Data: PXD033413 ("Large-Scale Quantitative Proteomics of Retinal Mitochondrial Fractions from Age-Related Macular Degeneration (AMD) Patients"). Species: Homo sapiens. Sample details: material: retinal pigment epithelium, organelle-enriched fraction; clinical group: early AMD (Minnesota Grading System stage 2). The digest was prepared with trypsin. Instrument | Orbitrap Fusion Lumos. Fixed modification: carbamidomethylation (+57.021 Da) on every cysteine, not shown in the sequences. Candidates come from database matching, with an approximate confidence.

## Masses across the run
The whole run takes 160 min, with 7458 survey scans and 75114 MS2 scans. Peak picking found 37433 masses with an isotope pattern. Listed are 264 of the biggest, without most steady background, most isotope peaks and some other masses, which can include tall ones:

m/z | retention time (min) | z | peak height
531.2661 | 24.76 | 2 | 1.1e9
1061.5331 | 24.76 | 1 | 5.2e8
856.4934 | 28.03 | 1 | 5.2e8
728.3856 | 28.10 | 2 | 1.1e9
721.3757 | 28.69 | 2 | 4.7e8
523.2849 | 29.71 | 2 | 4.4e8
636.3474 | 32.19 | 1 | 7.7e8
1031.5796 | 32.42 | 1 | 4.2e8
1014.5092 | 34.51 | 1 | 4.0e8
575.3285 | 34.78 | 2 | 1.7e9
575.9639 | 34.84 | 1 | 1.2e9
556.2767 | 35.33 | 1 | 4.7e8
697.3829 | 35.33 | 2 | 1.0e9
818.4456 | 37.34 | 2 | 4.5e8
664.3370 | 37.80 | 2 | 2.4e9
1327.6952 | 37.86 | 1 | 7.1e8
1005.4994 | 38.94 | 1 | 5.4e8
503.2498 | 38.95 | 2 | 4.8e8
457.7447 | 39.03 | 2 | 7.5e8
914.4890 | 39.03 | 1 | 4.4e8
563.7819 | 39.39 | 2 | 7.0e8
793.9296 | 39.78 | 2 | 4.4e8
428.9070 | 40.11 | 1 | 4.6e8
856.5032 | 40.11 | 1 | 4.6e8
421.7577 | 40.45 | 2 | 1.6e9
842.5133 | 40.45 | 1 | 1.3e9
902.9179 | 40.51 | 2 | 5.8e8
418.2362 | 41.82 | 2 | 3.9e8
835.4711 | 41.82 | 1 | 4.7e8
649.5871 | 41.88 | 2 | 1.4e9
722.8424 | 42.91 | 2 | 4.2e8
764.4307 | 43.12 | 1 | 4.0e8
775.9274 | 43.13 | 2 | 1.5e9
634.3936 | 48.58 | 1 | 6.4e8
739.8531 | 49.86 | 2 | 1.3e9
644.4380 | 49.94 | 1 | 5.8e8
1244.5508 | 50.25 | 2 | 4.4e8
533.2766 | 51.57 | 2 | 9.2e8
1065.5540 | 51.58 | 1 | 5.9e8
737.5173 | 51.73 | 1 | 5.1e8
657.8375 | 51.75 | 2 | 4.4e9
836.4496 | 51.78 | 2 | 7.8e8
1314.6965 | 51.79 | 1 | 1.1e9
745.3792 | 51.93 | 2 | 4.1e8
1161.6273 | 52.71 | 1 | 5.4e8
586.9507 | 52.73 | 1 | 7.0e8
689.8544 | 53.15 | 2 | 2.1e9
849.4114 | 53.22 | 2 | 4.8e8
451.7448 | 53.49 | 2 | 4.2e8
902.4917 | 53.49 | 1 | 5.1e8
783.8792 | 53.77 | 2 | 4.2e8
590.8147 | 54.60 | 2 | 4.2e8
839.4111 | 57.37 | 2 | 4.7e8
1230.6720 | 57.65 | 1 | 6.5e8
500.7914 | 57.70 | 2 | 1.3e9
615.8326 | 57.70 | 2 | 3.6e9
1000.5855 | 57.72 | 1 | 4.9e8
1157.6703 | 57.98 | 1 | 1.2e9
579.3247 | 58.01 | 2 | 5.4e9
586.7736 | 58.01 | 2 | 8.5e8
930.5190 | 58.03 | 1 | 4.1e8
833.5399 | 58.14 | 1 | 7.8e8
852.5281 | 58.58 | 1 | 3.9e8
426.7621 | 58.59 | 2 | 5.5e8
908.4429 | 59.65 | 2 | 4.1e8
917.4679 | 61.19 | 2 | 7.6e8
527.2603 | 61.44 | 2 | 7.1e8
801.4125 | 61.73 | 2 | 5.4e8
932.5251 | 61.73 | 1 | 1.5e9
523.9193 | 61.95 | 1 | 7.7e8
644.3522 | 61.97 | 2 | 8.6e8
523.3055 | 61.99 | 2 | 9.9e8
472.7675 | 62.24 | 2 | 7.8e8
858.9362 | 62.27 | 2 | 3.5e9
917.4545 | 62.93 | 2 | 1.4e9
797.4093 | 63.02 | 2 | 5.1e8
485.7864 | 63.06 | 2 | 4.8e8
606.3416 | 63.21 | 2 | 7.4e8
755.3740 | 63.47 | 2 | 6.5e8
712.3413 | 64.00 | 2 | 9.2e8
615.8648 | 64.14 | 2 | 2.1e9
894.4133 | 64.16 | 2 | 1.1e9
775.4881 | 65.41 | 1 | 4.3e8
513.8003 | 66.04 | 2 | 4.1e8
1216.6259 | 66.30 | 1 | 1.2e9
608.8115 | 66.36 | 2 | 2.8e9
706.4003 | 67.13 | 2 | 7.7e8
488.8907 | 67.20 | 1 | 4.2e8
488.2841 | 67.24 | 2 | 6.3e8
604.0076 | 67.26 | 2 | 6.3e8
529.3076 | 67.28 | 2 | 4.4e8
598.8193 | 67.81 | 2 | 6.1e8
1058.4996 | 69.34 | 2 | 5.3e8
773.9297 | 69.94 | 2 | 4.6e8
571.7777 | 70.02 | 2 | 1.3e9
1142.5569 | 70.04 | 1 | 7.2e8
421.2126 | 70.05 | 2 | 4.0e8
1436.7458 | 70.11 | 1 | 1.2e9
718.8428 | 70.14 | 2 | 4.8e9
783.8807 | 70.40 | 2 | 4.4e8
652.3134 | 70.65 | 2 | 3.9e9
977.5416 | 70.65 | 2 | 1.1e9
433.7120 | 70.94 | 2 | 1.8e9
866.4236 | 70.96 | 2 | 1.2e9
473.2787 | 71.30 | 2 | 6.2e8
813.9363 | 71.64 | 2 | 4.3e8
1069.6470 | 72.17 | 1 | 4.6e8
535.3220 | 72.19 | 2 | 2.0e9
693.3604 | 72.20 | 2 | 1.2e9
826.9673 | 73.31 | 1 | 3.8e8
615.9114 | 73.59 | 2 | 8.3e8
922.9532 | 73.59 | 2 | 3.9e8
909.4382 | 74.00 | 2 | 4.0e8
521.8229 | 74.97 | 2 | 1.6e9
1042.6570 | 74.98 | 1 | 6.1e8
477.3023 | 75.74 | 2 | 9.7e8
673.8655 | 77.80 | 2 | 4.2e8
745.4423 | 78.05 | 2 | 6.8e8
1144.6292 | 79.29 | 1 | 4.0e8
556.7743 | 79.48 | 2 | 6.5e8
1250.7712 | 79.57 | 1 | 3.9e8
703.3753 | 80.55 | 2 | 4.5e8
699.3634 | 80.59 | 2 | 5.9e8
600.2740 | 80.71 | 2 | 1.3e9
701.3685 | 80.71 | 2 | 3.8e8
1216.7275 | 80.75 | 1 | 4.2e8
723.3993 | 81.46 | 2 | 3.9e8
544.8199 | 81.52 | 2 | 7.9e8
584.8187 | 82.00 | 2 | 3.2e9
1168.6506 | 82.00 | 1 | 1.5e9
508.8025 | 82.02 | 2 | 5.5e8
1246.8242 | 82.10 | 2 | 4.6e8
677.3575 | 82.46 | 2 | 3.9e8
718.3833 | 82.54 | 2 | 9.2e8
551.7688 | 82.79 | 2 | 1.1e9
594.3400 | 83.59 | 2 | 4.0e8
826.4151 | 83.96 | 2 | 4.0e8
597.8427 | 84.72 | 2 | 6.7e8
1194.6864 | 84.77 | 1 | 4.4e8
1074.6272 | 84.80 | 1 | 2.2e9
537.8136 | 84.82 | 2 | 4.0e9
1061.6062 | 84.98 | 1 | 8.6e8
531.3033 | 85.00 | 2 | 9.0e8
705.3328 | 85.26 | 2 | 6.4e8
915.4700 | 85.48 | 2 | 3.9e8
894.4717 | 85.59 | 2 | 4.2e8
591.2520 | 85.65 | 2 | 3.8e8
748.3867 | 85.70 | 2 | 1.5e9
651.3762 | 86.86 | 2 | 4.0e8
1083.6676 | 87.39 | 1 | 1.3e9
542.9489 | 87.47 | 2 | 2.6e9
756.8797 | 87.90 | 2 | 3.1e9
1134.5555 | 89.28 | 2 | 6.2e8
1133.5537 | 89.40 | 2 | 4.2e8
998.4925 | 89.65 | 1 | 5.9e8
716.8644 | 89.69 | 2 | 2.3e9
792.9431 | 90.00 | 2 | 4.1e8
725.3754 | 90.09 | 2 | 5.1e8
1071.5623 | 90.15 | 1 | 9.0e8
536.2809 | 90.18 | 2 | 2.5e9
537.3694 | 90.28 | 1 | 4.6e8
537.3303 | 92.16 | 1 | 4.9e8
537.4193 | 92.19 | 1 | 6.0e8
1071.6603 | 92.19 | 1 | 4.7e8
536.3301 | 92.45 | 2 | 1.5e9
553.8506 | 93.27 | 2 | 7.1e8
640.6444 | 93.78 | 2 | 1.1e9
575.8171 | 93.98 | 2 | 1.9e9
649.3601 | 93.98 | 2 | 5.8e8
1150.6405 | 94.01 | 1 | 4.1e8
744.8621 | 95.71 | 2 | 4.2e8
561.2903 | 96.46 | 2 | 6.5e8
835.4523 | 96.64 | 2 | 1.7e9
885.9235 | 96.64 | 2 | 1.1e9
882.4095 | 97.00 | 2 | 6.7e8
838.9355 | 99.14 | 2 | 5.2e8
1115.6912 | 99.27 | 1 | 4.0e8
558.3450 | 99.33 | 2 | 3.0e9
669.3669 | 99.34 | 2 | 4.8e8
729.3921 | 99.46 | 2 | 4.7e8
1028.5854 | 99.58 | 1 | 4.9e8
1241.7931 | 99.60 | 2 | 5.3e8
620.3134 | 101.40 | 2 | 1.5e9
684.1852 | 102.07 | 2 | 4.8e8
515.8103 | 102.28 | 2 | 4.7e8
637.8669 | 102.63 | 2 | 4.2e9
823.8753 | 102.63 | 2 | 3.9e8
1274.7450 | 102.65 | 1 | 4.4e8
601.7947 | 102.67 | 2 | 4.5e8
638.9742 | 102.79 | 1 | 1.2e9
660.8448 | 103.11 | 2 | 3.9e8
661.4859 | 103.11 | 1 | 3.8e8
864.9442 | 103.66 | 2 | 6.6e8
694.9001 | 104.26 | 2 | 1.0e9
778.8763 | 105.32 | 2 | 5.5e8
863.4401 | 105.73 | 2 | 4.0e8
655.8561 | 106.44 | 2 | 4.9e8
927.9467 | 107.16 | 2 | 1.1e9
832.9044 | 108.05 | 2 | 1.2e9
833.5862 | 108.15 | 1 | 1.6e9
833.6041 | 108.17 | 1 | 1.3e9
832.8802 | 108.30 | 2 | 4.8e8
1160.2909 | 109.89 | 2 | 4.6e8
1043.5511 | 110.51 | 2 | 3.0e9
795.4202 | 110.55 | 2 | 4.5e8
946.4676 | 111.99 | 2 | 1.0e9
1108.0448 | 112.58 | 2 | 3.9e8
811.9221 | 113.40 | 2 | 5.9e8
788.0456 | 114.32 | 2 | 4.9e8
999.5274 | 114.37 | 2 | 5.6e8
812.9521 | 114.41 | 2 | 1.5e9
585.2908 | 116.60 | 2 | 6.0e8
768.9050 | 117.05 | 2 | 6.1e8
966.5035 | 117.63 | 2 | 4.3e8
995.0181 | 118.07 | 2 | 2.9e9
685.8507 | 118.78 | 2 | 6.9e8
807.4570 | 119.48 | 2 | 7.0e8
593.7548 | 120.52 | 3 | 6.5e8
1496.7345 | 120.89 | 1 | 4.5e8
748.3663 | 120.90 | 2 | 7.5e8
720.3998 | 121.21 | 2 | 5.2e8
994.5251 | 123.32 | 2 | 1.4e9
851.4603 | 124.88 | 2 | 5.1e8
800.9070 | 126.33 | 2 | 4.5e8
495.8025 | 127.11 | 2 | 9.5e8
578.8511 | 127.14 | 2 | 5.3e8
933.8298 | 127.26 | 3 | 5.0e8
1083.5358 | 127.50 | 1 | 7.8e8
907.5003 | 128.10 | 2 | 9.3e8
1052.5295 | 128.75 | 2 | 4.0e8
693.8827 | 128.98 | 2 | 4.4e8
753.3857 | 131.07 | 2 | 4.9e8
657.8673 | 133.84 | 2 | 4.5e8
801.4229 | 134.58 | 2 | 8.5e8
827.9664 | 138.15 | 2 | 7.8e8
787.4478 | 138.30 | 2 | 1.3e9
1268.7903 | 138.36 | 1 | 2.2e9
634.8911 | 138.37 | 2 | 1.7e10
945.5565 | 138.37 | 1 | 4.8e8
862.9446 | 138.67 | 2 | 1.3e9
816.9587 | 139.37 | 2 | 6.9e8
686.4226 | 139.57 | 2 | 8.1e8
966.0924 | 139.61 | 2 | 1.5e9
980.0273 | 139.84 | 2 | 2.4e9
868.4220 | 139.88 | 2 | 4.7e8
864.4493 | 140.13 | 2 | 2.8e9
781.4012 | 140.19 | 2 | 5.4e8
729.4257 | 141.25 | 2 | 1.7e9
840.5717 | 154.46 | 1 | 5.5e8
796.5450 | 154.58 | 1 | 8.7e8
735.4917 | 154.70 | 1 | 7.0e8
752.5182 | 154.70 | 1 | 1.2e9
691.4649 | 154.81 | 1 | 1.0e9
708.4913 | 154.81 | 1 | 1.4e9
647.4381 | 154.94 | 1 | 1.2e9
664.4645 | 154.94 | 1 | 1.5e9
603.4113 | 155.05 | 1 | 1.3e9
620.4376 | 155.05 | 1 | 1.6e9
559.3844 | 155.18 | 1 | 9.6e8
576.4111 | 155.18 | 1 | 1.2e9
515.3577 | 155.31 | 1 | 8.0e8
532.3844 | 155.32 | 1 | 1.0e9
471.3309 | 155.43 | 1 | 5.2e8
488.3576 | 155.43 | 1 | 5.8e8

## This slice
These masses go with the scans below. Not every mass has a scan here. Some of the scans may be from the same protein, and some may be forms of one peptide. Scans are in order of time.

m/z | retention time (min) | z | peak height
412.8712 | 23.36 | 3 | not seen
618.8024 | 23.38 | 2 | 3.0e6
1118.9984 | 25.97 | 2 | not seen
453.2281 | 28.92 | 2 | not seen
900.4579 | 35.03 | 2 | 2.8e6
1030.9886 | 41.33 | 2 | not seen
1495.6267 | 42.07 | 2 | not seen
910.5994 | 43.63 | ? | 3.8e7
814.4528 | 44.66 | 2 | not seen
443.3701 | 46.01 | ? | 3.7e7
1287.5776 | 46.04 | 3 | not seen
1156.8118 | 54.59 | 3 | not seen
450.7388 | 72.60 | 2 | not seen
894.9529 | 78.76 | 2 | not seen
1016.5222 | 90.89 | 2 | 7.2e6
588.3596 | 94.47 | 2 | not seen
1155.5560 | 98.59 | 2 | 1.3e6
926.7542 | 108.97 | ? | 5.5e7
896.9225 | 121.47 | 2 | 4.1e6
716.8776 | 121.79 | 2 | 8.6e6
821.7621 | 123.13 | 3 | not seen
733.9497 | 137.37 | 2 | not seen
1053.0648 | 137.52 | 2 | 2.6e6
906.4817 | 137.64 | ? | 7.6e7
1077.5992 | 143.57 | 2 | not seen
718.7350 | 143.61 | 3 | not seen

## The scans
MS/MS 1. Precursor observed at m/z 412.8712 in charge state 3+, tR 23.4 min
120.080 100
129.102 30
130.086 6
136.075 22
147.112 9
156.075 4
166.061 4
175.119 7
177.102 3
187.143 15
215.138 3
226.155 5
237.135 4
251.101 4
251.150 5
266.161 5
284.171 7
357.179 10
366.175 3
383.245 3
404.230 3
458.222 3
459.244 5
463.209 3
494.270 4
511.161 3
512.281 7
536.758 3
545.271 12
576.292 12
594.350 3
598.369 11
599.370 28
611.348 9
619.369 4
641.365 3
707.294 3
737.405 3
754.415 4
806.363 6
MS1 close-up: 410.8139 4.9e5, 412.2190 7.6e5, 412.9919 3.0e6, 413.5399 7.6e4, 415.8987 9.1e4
Top hit: FGDYNKEVHK (confidence 99%)
Protein: Ezrin (EZR, P15311)
Peak assignments: 120.08 imm(F), 129.10 y1-H2O, 130.09 y1-NH3, 136.08 imm(Y), 147.11 y1, 177.10 a2, 237.14 int. VH, 266.16 y2-H2O, 284.17 y2, 366.18 int. EVH, 383.25 y3, 459.24 y7++, 494.27 y4-H2O, 512.28 y4, 536.76 y9-NH3++, 545.27 y9++, 754.42 y6

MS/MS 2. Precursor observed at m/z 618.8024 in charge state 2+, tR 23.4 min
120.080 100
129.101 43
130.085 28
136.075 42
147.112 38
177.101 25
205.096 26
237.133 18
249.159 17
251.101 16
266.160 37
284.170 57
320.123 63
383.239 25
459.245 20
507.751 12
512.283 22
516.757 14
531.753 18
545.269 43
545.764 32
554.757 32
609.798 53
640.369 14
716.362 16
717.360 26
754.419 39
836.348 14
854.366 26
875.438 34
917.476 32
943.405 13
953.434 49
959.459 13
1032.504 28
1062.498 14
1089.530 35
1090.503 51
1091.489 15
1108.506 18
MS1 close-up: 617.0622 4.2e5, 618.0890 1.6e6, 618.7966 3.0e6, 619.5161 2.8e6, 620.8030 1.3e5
Same neutral mass as scan 1, in a different charge state and at about the same time. Recurring here: scan 1's y1, y2, y3, y4, y6, y7++ and y9++.
Top hit: FGDYNKEVHK (confidence 99%)
Protein: Ezrin (EZR, P15311)
Peak assignments: 120.08 imm(F), 129.10 y1-H2O, 130.09 y1-NH3, 136.08 imm(Y), 147.11 y1, 177.10 a2, 205.10 b2, 237.13 int. VH, 266.16 y2-H2O, 284.17 y2, 320.12 b3, 383.24 y3, 459.25 y7++, 507.75 y8-H2O++, 512.28 y4, 516.76 y8++, 545.27 y9++, 609.80 prec-H2O++, 754.42 y6, 836.35 b7-H2O, 854.37 b7, 917.48 y7, 953.43 b8, 1032.50 y8, 1089.53 y9

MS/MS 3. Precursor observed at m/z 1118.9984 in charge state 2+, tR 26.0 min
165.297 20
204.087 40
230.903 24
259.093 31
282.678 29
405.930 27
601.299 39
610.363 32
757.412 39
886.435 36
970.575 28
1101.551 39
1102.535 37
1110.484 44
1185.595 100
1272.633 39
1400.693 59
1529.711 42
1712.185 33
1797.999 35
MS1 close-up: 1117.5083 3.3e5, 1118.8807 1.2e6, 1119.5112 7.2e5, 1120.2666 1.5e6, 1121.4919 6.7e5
Top hit: KLEKEEEEGISQESSEEEQ (confidence 90%)
Protein: High mobility group protein HMG-I/HMG-Y (HMGA1, P17096)
Peak assignments: 259.09 y2-NH3, 610.36 b5-H2O, 757.41 b6, 886.44 b7, 1110.48 prec-NH3++, 1185.60 b10, 1272.63 b11, 1400.69 b12, 1529.71 b13

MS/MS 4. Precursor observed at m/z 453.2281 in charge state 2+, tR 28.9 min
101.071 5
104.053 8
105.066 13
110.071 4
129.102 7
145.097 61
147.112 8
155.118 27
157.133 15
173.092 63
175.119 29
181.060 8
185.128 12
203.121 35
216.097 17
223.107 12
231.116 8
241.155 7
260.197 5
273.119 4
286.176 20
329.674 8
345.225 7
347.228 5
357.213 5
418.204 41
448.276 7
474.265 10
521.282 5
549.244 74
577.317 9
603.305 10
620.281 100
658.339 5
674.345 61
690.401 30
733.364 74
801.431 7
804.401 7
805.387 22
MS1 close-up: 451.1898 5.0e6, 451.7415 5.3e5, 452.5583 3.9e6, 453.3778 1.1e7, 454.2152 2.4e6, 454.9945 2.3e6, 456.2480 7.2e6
Top hit: TALAMGADR (confidence 99%)
Protein: Electron transfer flavoprotein subunit beta (ETFB, P38117)
Peak assignments: 104.05 imm(M), 145.10 a2, 157.13 int. AL-CO, 173.09 b2, 175.12 y1, 185.13 int. AL, 273.12 y2-NH3, 286.18 b3, 357.21 b4, 418.20 y4, 549.24 y5, 620.28 y6, 733.36 y7, 804.40 y8
Probably mixed in: VMAEEGLR/2 at m/z 452.73, with 231.12 b2, 345.23 y3, 474.27 y4, 603.31 y5, 674.35 y6, 805.39 y7

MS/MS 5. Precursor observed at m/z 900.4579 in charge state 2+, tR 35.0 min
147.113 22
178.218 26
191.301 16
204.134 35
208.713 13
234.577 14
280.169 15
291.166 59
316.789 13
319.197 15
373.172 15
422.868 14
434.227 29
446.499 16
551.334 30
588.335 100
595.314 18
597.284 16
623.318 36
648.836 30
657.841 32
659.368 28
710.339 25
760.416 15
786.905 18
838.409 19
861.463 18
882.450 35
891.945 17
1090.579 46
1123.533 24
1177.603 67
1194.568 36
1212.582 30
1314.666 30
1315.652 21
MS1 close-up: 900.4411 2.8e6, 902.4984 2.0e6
Top hit: LDSGIHSGATTTAPSLSGK (confidence 99%)
Protein: Catenin beta-1 (CTNNB1, P35222)
Peak assignments: 147.11 y1, 204.13 y2, 291.17 y3, 373.17 b4, 588.34 y6, 623.32 b6, 648.84 y14-H2O++, 657.84 y14++, 659.37 y7, 710.34 b7, 760.42 y8, 838.41 b9, 861.46 y9, 891.95 prec-NH3++, 1090.58 y12, 1123.53 b12-H2O, 1177.60 y13, 1194.57 b13-H2O, 1212.58 b13, 1314.67 y14

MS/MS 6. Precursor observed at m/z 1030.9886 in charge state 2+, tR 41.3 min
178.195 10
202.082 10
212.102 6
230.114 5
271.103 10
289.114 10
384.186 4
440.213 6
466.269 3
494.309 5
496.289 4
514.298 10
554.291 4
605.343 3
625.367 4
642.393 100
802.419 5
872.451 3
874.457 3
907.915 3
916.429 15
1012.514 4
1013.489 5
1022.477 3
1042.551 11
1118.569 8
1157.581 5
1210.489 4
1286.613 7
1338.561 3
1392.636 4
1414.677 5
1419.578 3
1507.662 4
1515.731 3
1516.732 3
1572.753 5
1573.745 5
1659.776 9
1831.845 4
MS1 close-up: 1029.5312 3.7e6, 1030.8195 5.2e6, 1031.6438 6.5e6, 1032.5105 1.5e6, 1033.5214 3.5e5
Top hit: SNSLSGTQEDGLDDPRLEK (confidence 99%)
Protein: Alpha-2-macroglobulin receptor-associated protein (LRPAP1, P30533)
Peak assignments: 202.08 b2, 212.10 int. TQ-H2O, 230.11 int. TQ, 271.10 b3-H2O, 289.11 b3, 384.19 b4-H2O, 496.29 int. PRLE, 625.37 y5-NH3, 642.39 y5, 872.45 y7, 1022.48 prec-NH3++, 1042.55 y9, 1157.58 y10, 1286.61 y11, 1414.68 y12, 1419.58 b14, 1515.73 y13, 1516.73 y13 M+1, 1572.75 y14, 1573.75 y14 M+1, 1659.78 y15

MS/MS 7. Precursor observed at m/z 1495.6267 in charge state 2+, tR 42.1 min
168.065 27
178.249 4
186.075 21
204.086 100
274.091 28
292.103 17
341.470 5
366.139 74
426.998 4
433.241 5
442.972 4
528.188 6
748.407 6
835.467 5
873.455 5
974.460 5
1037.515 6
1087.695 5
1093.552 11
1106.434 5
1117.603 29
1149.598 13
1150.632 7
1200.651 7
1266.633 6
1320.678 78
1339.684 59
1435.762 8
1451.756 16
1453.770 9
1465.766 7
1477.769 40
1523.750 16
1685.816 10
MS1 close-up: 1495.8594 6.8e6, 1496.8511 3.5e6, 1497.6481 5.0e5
Top hit: not identified

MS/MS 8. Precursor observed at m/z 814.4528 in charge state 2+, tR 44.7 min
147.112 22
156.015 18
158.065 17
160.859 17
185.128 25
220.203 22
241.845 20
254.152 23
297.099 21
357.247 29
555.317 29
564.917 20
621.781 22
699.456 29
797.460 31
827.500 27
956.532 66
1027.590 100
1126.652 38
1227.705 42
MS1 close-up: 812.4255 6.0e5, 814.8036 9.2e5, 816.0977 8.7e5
Top hit: ALSETVAEQSVRPLK (confidence 99%)
Protein: Volume-regulated anion channel subunit LRRC8B (LRRC8B, Q6P9F7)
Peak assignments: 147.11 y1, 185.13 b2, 254.15 b3-H2O, 357.25 y3, 555.32 y10-NH3++, 699.46 y6, 827.50 y7, 1027.59 y9, 1126.65 y10, 1227.71 y11

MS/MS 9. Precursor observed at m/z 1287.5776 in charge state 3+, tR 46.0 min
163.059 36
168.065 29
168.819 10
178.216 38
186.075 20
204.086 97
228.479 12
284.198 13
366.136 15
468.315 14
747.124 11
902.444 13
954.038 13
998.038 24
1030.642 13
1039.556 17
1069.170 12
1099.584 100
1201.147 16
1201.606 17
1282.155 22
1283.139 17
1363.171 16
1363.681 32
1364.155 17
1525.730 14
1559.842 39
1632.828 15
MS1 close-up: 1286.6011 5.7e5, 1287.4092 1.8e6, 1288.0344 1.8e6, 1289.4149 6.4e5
Top hit: unknown

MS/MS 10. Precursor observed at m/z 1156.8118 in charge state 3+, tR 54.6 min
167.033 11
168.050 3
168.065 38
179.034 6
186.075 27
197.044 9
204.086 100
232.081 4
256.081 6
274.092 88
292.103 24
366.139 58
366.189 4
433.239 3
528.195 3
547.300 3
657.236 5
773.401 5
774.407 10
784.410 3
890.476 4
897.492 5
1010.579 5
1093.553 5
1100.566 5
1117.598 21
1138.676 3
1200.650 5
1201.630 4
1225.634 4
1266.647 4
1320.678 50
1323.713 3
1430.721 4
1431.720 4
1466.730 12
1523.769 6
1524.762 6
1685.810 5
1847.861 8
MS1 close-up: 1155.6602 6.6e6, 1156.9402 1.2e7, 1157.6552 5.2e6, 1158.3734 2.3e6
Top hit: VQPFN(HexNAc4Hex5Fuc1NeuAc2)VTQGK (confidence 90%)
Protein: Lysosome-associated membrane glycoprotein 2 (LAMP2, P13473)
Peak assignments: 168.07 HexNAc-2H2O oxonium, 186.08 HexNAc-H2O oxonium, 204.09 HexNAc oxonium, 274.09 NeuAc-H2O oxonium, 292.10 NeuAc oxonium, 366.14 HexHexNAc oxonium, 433.24 y4, 528.20 Hex2HexNAc oxonium, 657.24 HexHexNAcNeuAc oxonium, 890.48 y8, 1117.60 Y0, 1320.68 Y1, 1466.73 Y1+Fuc, 1523.77 Y2, 1524.76 Y2 M+1, 1685.81 Y3, 1847.86 Y4

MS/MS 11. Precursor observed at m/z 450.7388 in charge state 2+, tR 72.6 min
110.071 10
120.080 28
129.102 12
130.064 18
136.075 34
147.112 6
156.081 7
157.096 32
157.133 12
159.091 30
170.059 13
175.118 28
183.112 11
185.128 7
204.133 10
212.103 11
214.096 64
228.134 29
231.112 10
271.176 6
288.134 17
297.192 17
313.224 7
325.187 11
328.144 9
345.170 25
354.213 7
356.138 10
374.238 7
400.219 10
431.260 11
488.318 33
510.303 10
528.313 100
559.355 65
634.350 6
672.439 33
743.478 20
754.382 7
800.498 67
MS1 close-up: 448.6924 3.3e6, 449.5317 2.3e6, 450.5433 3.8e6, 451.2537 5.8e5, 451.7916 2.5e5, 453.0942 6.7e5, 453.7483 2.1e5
Top hit: WWPGGLGK (confidence 99%)
Protein: Peroxisomal acyl-coenzyme A oxidase 1 (ACOX1, Q15067)
Peak assignments: 129.10 y1-H2O, 147.11 y1, 159.09 imm(W), 204.13 y2, 212.10 int. PGG, 325.19 int. PGGL, 345.17 a2, 374.24 y4, 431.26 y5, 528.31 y6
Probably mixed in: VGALASLIR/2 at m/z 450.29, with 157.10 b2, 175.12 y1, 228.13 b3, 488.32 y4, 559.36 y5, 672.44 y6, 743.48 y7, 800.50 y8

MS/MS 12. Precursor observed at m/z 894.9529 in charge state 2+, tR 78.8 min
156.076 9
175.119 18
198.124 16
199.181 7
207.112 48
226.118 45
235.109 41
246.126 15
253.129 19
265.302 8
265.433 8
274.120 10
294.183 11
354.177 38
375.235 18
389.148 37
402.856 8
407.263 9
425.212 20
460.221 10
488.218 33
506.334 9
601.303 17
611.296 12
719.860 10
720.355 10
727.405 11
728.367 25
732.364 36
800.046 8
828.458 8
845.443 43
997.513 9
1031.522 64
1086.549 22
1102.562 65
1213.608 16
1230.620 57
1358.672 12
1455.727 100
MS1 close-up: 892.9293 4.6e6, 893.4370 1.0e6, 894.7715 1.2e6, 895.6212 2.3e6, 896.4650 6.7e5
Top hit: AYVPQQAWIQNDSLR (confidence 99%)
Protein: Multidrug resistance-associated protein 1 (ABCC1, P33527)
Peak assignments: 175.12 y1, 198.12 int. PQ-CO, 207.11 a2, 226.12 int. PQ, 235.11 b2, 354.18 int. PQQ, 375.24 y3, 425.21 int. PQQA, 611.30 int. PQQAW, 719.86 y12-NH3++, 720.36 y12-NH3++ M+1, 728.37 y12++, 732.36 y6, 845.44 y7, 1031.52 y8, 1102.56 y9, 1213.61 y10-NH3, 1230.62 y10, 1358.67 y11, 1455.73 y12

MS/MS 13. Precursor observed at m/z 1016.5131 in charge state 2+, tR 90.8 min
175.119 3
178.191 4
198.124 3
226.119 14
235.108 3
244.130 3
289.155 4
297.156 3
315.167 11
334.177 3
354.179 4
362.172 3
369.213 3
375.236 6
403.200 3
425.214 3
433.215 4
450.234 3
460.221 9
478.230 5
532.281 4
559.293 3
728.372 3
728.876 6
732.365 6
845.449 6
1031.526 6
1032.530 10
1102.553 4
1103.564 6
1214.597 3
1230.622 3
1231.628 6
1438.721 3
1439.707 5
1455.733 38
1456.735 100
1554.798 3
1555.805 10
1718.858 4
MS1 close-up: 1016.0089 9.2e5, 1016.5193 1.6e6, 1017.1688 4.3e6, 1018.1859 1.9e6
Relative to scan 12, this peptide measures about 243.12 Da heavier. The peaks in common include scan 12's y3, y6, y7, y8, y9, y10, y12 and y12++. Shifted by that mass: scan 12's b2 to 478.23 (b5 here).
Top hit: GSVAYVPQQAWIQNDSLR (confidence 99%)
Protein: Multidrug resistance-associated protein 1 (ABCC1, P33527)
Peak assignments: 175.12 y1, 226.12 b3-H2O, 235.11 int. AY, 244.13 b3, 297.16 b4-H2O, 315.17 b4, 334.18 int. VAY, 354.18 int. PQQ, 375.24 y3, 425.21 int. PQQA, 450.23 a5, 460.22 b5-H2O, 478.23 b5, 559.29 b6-H2O, 728.37 y12++, 732.37 y6, 845.45 y7, 1031.53 y8, 1102.55 y9, 1230.62 y10, 1438.72 y12-NH3, 1455.73 y12, 1554.80 y13

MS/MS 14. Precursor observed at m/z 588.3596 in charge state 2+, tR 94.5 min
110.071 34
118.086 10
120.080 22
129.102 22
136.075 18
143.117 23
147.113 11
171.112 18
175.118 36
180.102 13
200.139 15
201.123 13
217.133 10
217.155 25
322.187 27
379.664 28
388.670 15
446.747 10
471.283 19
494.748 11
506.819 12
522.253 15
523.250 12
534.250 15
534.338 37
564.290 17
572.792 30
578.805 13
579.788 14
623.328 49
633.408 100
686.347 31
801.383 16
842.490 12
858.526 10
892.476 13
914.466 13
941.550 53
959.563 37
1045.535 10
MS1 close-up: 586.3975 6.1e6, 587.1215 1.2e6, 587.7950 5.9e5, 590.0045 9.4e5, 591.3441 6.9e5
Top hit: VALLHVPAGTVV (confidence 99%)
Protein: Patatin-like phospholipase domain-containing protein 7 (PNPLA7, Q6ZV29)
Peak assignments: 110.07 imm(H), 118.09 y1, 143.12 a2, 171.11 b2, 201.12 int. TV, 217.16 y2, 471.28 b10-H2O++, 534.34 b5, 633.41 b6, 941.55 b10-H2O, 959.56 b10

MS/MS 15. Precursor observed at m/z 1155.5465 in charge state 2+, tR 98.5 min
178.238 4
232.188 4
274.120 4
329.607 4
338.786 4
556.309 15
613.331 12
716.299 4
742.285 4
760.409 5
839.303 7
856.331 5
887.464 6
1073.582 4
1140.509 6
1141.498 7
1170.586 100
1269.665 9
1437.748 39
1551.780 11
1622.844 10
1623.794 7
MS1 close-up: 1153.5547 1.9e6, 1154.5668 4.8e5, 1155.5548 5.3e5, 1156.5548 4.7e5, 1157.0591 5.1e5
Top hit: GNAGDCLANPAVPWGQGVEIER (confidence 90%)
Protein: Glutamate receptor 2 (GRIA2, P42262)
Peak assignments: 274.12 int. CL, 742.29 b8-NH3, 856.33 b9-NH3, 887.46 y8, 1140.51 b12, 1170.59 y10, 1269.67 y11, 1437.75 y13, 1551.78 y14, 1622.84 y15

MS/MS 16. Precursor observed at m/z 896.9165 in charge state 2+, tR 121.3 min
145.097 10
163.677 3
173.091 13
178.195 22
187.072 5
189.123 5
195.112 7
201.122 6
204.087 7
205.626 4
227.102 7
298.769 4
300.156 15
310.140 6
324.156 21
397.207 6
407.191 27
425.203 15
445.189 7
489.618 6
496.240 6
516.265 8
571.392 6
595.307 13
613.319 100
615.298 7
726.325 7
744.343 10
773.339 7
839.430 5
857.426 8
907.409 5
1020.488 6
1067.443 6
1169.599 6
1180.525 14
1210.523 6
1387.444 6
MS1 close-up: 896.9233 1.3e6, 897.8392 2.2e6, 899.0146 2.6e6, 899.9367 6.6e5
Top hit: EGILSDEIYCPPETAV (confidence 99%)
Protein: Ezrin (EZR, P15311)
Peak assignments: 145.10 int. TA-CO, 173.09 int. TA, 187.07 b2, 189.12 y2, 195.11 int. PP, 201.12 int. LS, 227.10 int. PE, 300.16 b3, 324.16 int. PPE, 425.20 int. PPET, 445.19 int. LSDE, 496.24 int. PPETA, 516.27 y5, 595.31 y6-H2O, 613.32 y6, 615.30 b6, 726.33 b7-H2O, 744.34 b7, 773.34 y7, 857.43 b8, 1020.49 b9, 1180.53 b10

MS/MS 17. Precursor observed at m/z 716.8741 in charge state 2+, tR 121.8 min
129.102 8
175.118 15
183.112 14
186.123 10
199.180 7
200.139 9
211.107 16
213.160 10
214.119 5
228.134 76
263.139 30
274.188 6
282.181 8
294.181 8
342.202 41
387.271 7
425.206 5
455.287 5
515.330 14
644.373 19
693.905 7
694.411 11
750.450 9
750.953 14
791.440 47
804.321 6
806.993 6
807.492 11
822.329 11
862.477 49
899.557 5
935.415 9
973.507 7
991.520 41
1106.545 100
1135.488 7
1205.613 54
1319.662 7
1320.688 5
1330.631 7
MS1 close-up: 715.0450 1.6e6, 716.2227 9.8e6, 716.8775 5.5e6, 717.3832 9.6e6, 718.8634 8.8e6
Top hit: LNVDEAFEQLVR (confidence 99%)
Protein: Ras-related protein R-Ras (RRAS, P10301)
Peak assignments: 175.12 y1, 186.12 int. NV-CO, 200.14 a2, 211.11 b2-NH3, 213.16 int. LV, 214.12 int. NV, 228.13 b2, 274.19 y2, 387.27 y3, 425.21 b4-NH3, 515.33 y4, 644.37 y5, 791.44 y6, 862.48 y7, 973.51 y8-H2O, 991.52 y8, 1106.55 y9, 1205.61 y10, 1319.66 y11

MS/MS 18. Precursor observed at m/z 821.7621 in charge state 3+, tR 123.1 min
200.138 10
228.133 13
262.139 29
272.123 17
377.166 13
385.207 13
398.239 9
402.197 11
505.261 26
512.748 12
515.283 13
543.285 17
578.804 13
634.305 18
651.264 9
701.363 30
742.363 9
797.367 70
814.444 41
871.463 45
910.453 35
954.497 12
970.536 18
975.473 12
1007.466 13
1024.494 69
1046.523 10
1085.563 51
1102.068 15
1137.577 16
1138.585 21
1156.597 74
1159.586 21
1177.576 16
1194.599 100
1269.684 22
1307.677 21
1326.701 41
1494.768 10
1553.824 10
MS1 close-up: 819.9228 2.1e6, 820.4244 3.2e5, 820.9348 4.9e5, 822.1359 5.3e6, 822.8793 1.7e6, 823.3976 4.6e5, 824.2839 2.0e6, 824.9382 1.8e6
Top hit: KGTDLWLGVDALGLNIYEKDDK (confidence 99%)
Protein: Ezrin (EZR, P15311)
Peak assignments: 200.14 int. LN-CO, 228.13 int. LN, 262.14 y2, 272.12 int. GVD, 377.17 y3, 385.21 int. LGVD, 398.24 int. LGLN, 402.20 b4, 505.26 y4, 512.75 y8++, 515.28 b5, 543.29 b10++, 578.80 b11++, 634.31 y5, 701.36 b6, 797.37 y6, 814.44 b7, 871.46 b8, 910.45 y7, 970.54 b9, 1007.47 y8-NH3, 1024.49 y8, 1085.56 b10, 1137.58 y9, 1138.59 b11-H2O, 1156.60 b11, 1159.59 y21-NH3++, 1177.58 y10-NH3, 1194.60 y10, 1269.68 b12, 1307.68 y11, 1326.70 b13, 1553.82 b15

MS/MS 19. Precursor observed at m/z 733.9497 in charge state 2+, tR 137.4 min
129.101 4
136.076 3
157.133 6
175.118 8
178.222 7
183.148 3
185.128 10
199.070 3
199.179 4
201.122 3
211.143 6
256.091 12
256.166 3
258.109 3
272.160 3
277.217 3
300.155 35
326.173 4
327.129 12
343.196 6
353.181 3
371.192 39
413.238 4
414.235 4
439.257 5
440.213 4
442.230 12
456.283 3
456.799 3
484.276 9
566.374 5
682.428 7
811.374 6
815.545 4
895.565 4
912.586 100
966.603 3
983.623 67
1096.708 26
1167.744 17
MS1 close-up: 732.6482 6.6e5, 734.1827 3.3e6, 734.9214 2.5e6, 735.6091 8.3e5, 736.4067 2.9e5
Top hit: ADIAIAPLTITLVR (confidence 90%)
Protein: Glutamate receptor 2 (GRIA2, P42262)
Peak assignments: 157.13 int. IA-CO, 175.12 y1, 183.15 int. PL-CO, 185.13 int. IA, 211.14 int. PL, 256.17 int. AIA, 272.16 a3, 300.16 b3, 343.20 a4, 353.18 b4-H2O, 371.19 b4, 413.24 int. DIAI, 456.28 a5, 456.80 y8++, 484.28 b5, 895.57 y8-NH3, 912.59 y8, 966.60 y9-NH3, 983.62 y9, 1096.71 y10, 1167.74 y11

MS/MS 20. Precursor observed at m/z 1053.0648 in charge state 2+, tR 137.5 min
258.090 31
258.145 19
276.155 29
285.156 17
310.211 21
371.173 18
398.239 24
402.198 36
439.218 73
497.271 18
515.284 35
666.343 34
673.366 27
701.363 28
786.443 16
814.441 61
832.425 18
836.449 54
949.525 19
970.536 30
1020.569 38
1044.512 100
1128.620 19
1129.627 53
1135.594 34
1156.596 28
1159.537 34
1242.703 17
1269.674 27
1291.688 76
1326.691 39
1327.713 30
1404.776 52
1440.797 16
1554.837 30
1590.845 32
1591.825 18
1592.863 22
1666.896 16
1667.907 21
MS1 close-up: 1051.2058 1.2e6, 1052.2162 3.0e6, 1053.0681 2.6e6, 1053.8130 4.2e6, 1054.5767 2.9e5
Compared with scan 18, this peptide measures about 358.15 Da lighter. Shared peaks include that scan's b4, b5, b6, b7, b9, b11, b12 and b13. Moved by the same mass: scan 18's y5 to 276.16 (y2 here), y6 to 439.22 (y3 here), y8 to 666.34 (y5 here), y10 to 836.45 (y7 here), y11 to 949.53 (y8 here).
Top hit: KGTDLWLGVDALGLNIYEK (confidence 99%)
Protein: Ezrin (EZR, P15311)
Peak assignments: 258.15 y2-H2O, 276.16 y2, 285.16 int. GLN, 398.24 int. LGLN, 402.20 b4, 439.22 y3, 497.27 b5-H2O, 515.28 b5, 666.34 y5, 673.37 a6, 701.36 b6, 786.44 a7, 814.44 b7, 836.45 y7, 949.53 y8, 970.54 b9, 1020.57 y9, 1135.59 y10, 1156.60 b11, 1269.67 b12, 1291.69 y12, 1326.69 b13, 1404.78 y13, 1590.85 y14, 1666.90 b16, 1667.91 b16 M+1

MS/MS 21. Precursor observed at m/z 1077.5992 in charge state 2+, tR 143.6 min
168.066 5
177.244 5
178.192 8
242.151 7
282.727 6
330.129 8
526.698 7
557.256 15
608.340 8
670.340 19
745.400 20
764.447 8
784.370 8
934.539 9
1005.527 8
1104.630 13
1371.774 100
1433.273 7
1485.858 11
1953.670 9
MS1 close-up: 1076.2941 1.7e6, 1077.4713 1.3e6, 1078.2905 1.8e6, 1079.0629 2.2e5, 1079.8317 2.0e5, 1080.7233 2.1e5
Top hit: LLDGEAALPAVVFLHGLFGSK (confidence 90%)
Protein: sn-1-specific diacylglycerol lipase ABHD11 (ABHD11, Q8NFV4)
Peak assignments: 608.34 y6, 670.34 b7, 745.40 y7, 1104.63 y10, 1371.77 y13

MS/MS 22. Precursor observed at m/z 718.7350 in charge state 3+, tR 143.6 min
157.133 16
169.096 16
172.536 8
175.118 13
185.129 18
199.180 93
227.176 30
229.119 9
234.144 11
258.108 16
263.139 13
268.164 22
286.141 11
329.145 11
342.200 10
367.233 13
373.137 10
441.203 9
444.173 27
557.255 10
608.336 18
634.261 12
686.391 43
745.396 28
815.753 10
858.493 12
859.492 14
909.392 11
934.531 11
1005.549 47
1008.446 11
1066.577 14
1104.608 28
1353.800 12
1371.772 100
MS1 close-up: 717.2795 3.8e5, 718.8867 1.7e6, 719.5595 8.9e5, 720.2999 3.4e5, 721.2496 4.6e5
Same neutral mass as scan 21, in a different charge state and at about the same time. Recurring here: that scan's y6, y7, y10 and y13.
Top hit: LLDGEAALPAVVFLHGLFGSK (confidence 90%)
Protein: sn-1-specific diacylglycerol lipase ABHD11 (ABHD11, Q8NFV4)
Peak assignments: 157.13 int. AL-CO, 169.10 int. PA, 185.13 int. AL, 199.18 a2, 227.18 b2, 229.12 int. LD, 234.14 y2, 258.11 int. GEA, 268.16 int. PAV, 286.14 int. LDG, 329.15 int. GEAA, 342.20 b3, 367.23 int. PAVV, 373.14 int. DGEA, 608.34 y6, 686.39 y13++, 745.40 y7, 1005.55 y9, 1104.61 y10, 1371.77 y13

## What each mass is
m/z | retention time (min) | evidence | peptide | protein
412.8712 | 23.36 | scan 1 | FGDYNKEVHK | EZR
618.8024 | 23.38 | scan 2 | FGDYNKEVHK | EZR
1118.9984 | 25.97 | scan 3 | KLEKEEEEGISQESSEEEQ | HMGA1
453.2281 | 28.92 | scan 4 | TALAMGADR | ETFB
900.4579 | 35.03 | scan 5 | LDSGIHSGATTTAPSLSGK | CTNNB1
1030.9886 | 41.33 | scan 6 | SNSLSGTQEDGLDDPRLEK | LRPAP1
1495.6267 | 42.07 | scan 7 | not assigned | -
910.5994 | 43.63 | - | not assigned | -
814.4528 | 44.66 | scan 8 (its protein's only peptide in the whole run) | ALSETVAEQSVRPLK | LRRC8B (rests on one peptide)
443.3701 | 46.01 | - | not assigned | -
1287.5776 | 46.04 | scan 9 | not assigned | -
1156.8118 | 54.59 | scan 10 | VQPFN(HexNAc4Hex5Fuc1NeuAc2)VTQGK | LAMP2
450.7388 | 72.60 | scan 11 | WWPGGLGK | ACOX1
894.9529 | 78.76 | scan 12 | AYVPQQAWIQNDSLR | ABCC1
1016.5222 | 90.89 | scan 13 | GSVAYVPQQAWIQNDSLR | ABCC1
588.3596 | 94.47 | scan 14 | VALLHVPAGTVV | PNPLA7
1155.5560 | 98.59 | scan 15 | GNAGDCLANPAVPWGQGVEIER | GRIA2
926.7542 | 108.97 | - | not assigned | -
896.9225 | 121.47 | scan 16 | EGILSDEIYCPPETAV | EZR
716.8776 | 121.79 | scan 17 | LNVDEAFEQLVR | RRAS
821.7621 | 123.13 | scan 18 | KGTDLWLGVDALGLNIYEKDDK | EZR
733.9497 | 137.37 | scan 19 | ADIAIAPLTITLVR | GRIA2
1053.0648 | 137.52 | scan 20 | KGTDLWLGVDALGLNIYEK | EZR
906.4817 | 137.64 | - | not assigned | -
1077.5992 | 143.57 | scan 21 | LLDGEAALPAVVFLHGLFGSK | ABHD11
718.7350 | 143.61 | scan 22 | LLDGEAALPAVVFLHGLFGSK | ABHD11

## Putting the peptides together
- Scans 1, 2, 16, 18 and 20: 4 peptides of Ezrin (EZR, P15311). These scans cover residues 108-123, 134-143 and 212-233 of its 586 residues.
- Scans 12 and 13: 2 peptides of Multidrug resistance-associated protein 1 (ABCC1, P33527). These scans cover residues 706-723 of its 1531 residues.
- Scans 15 and 19: 2 peptides of Glutamate receptor 2 (GRIA2, P42262). These scans cover residues 325-346 and 493-506 of its 883 residues.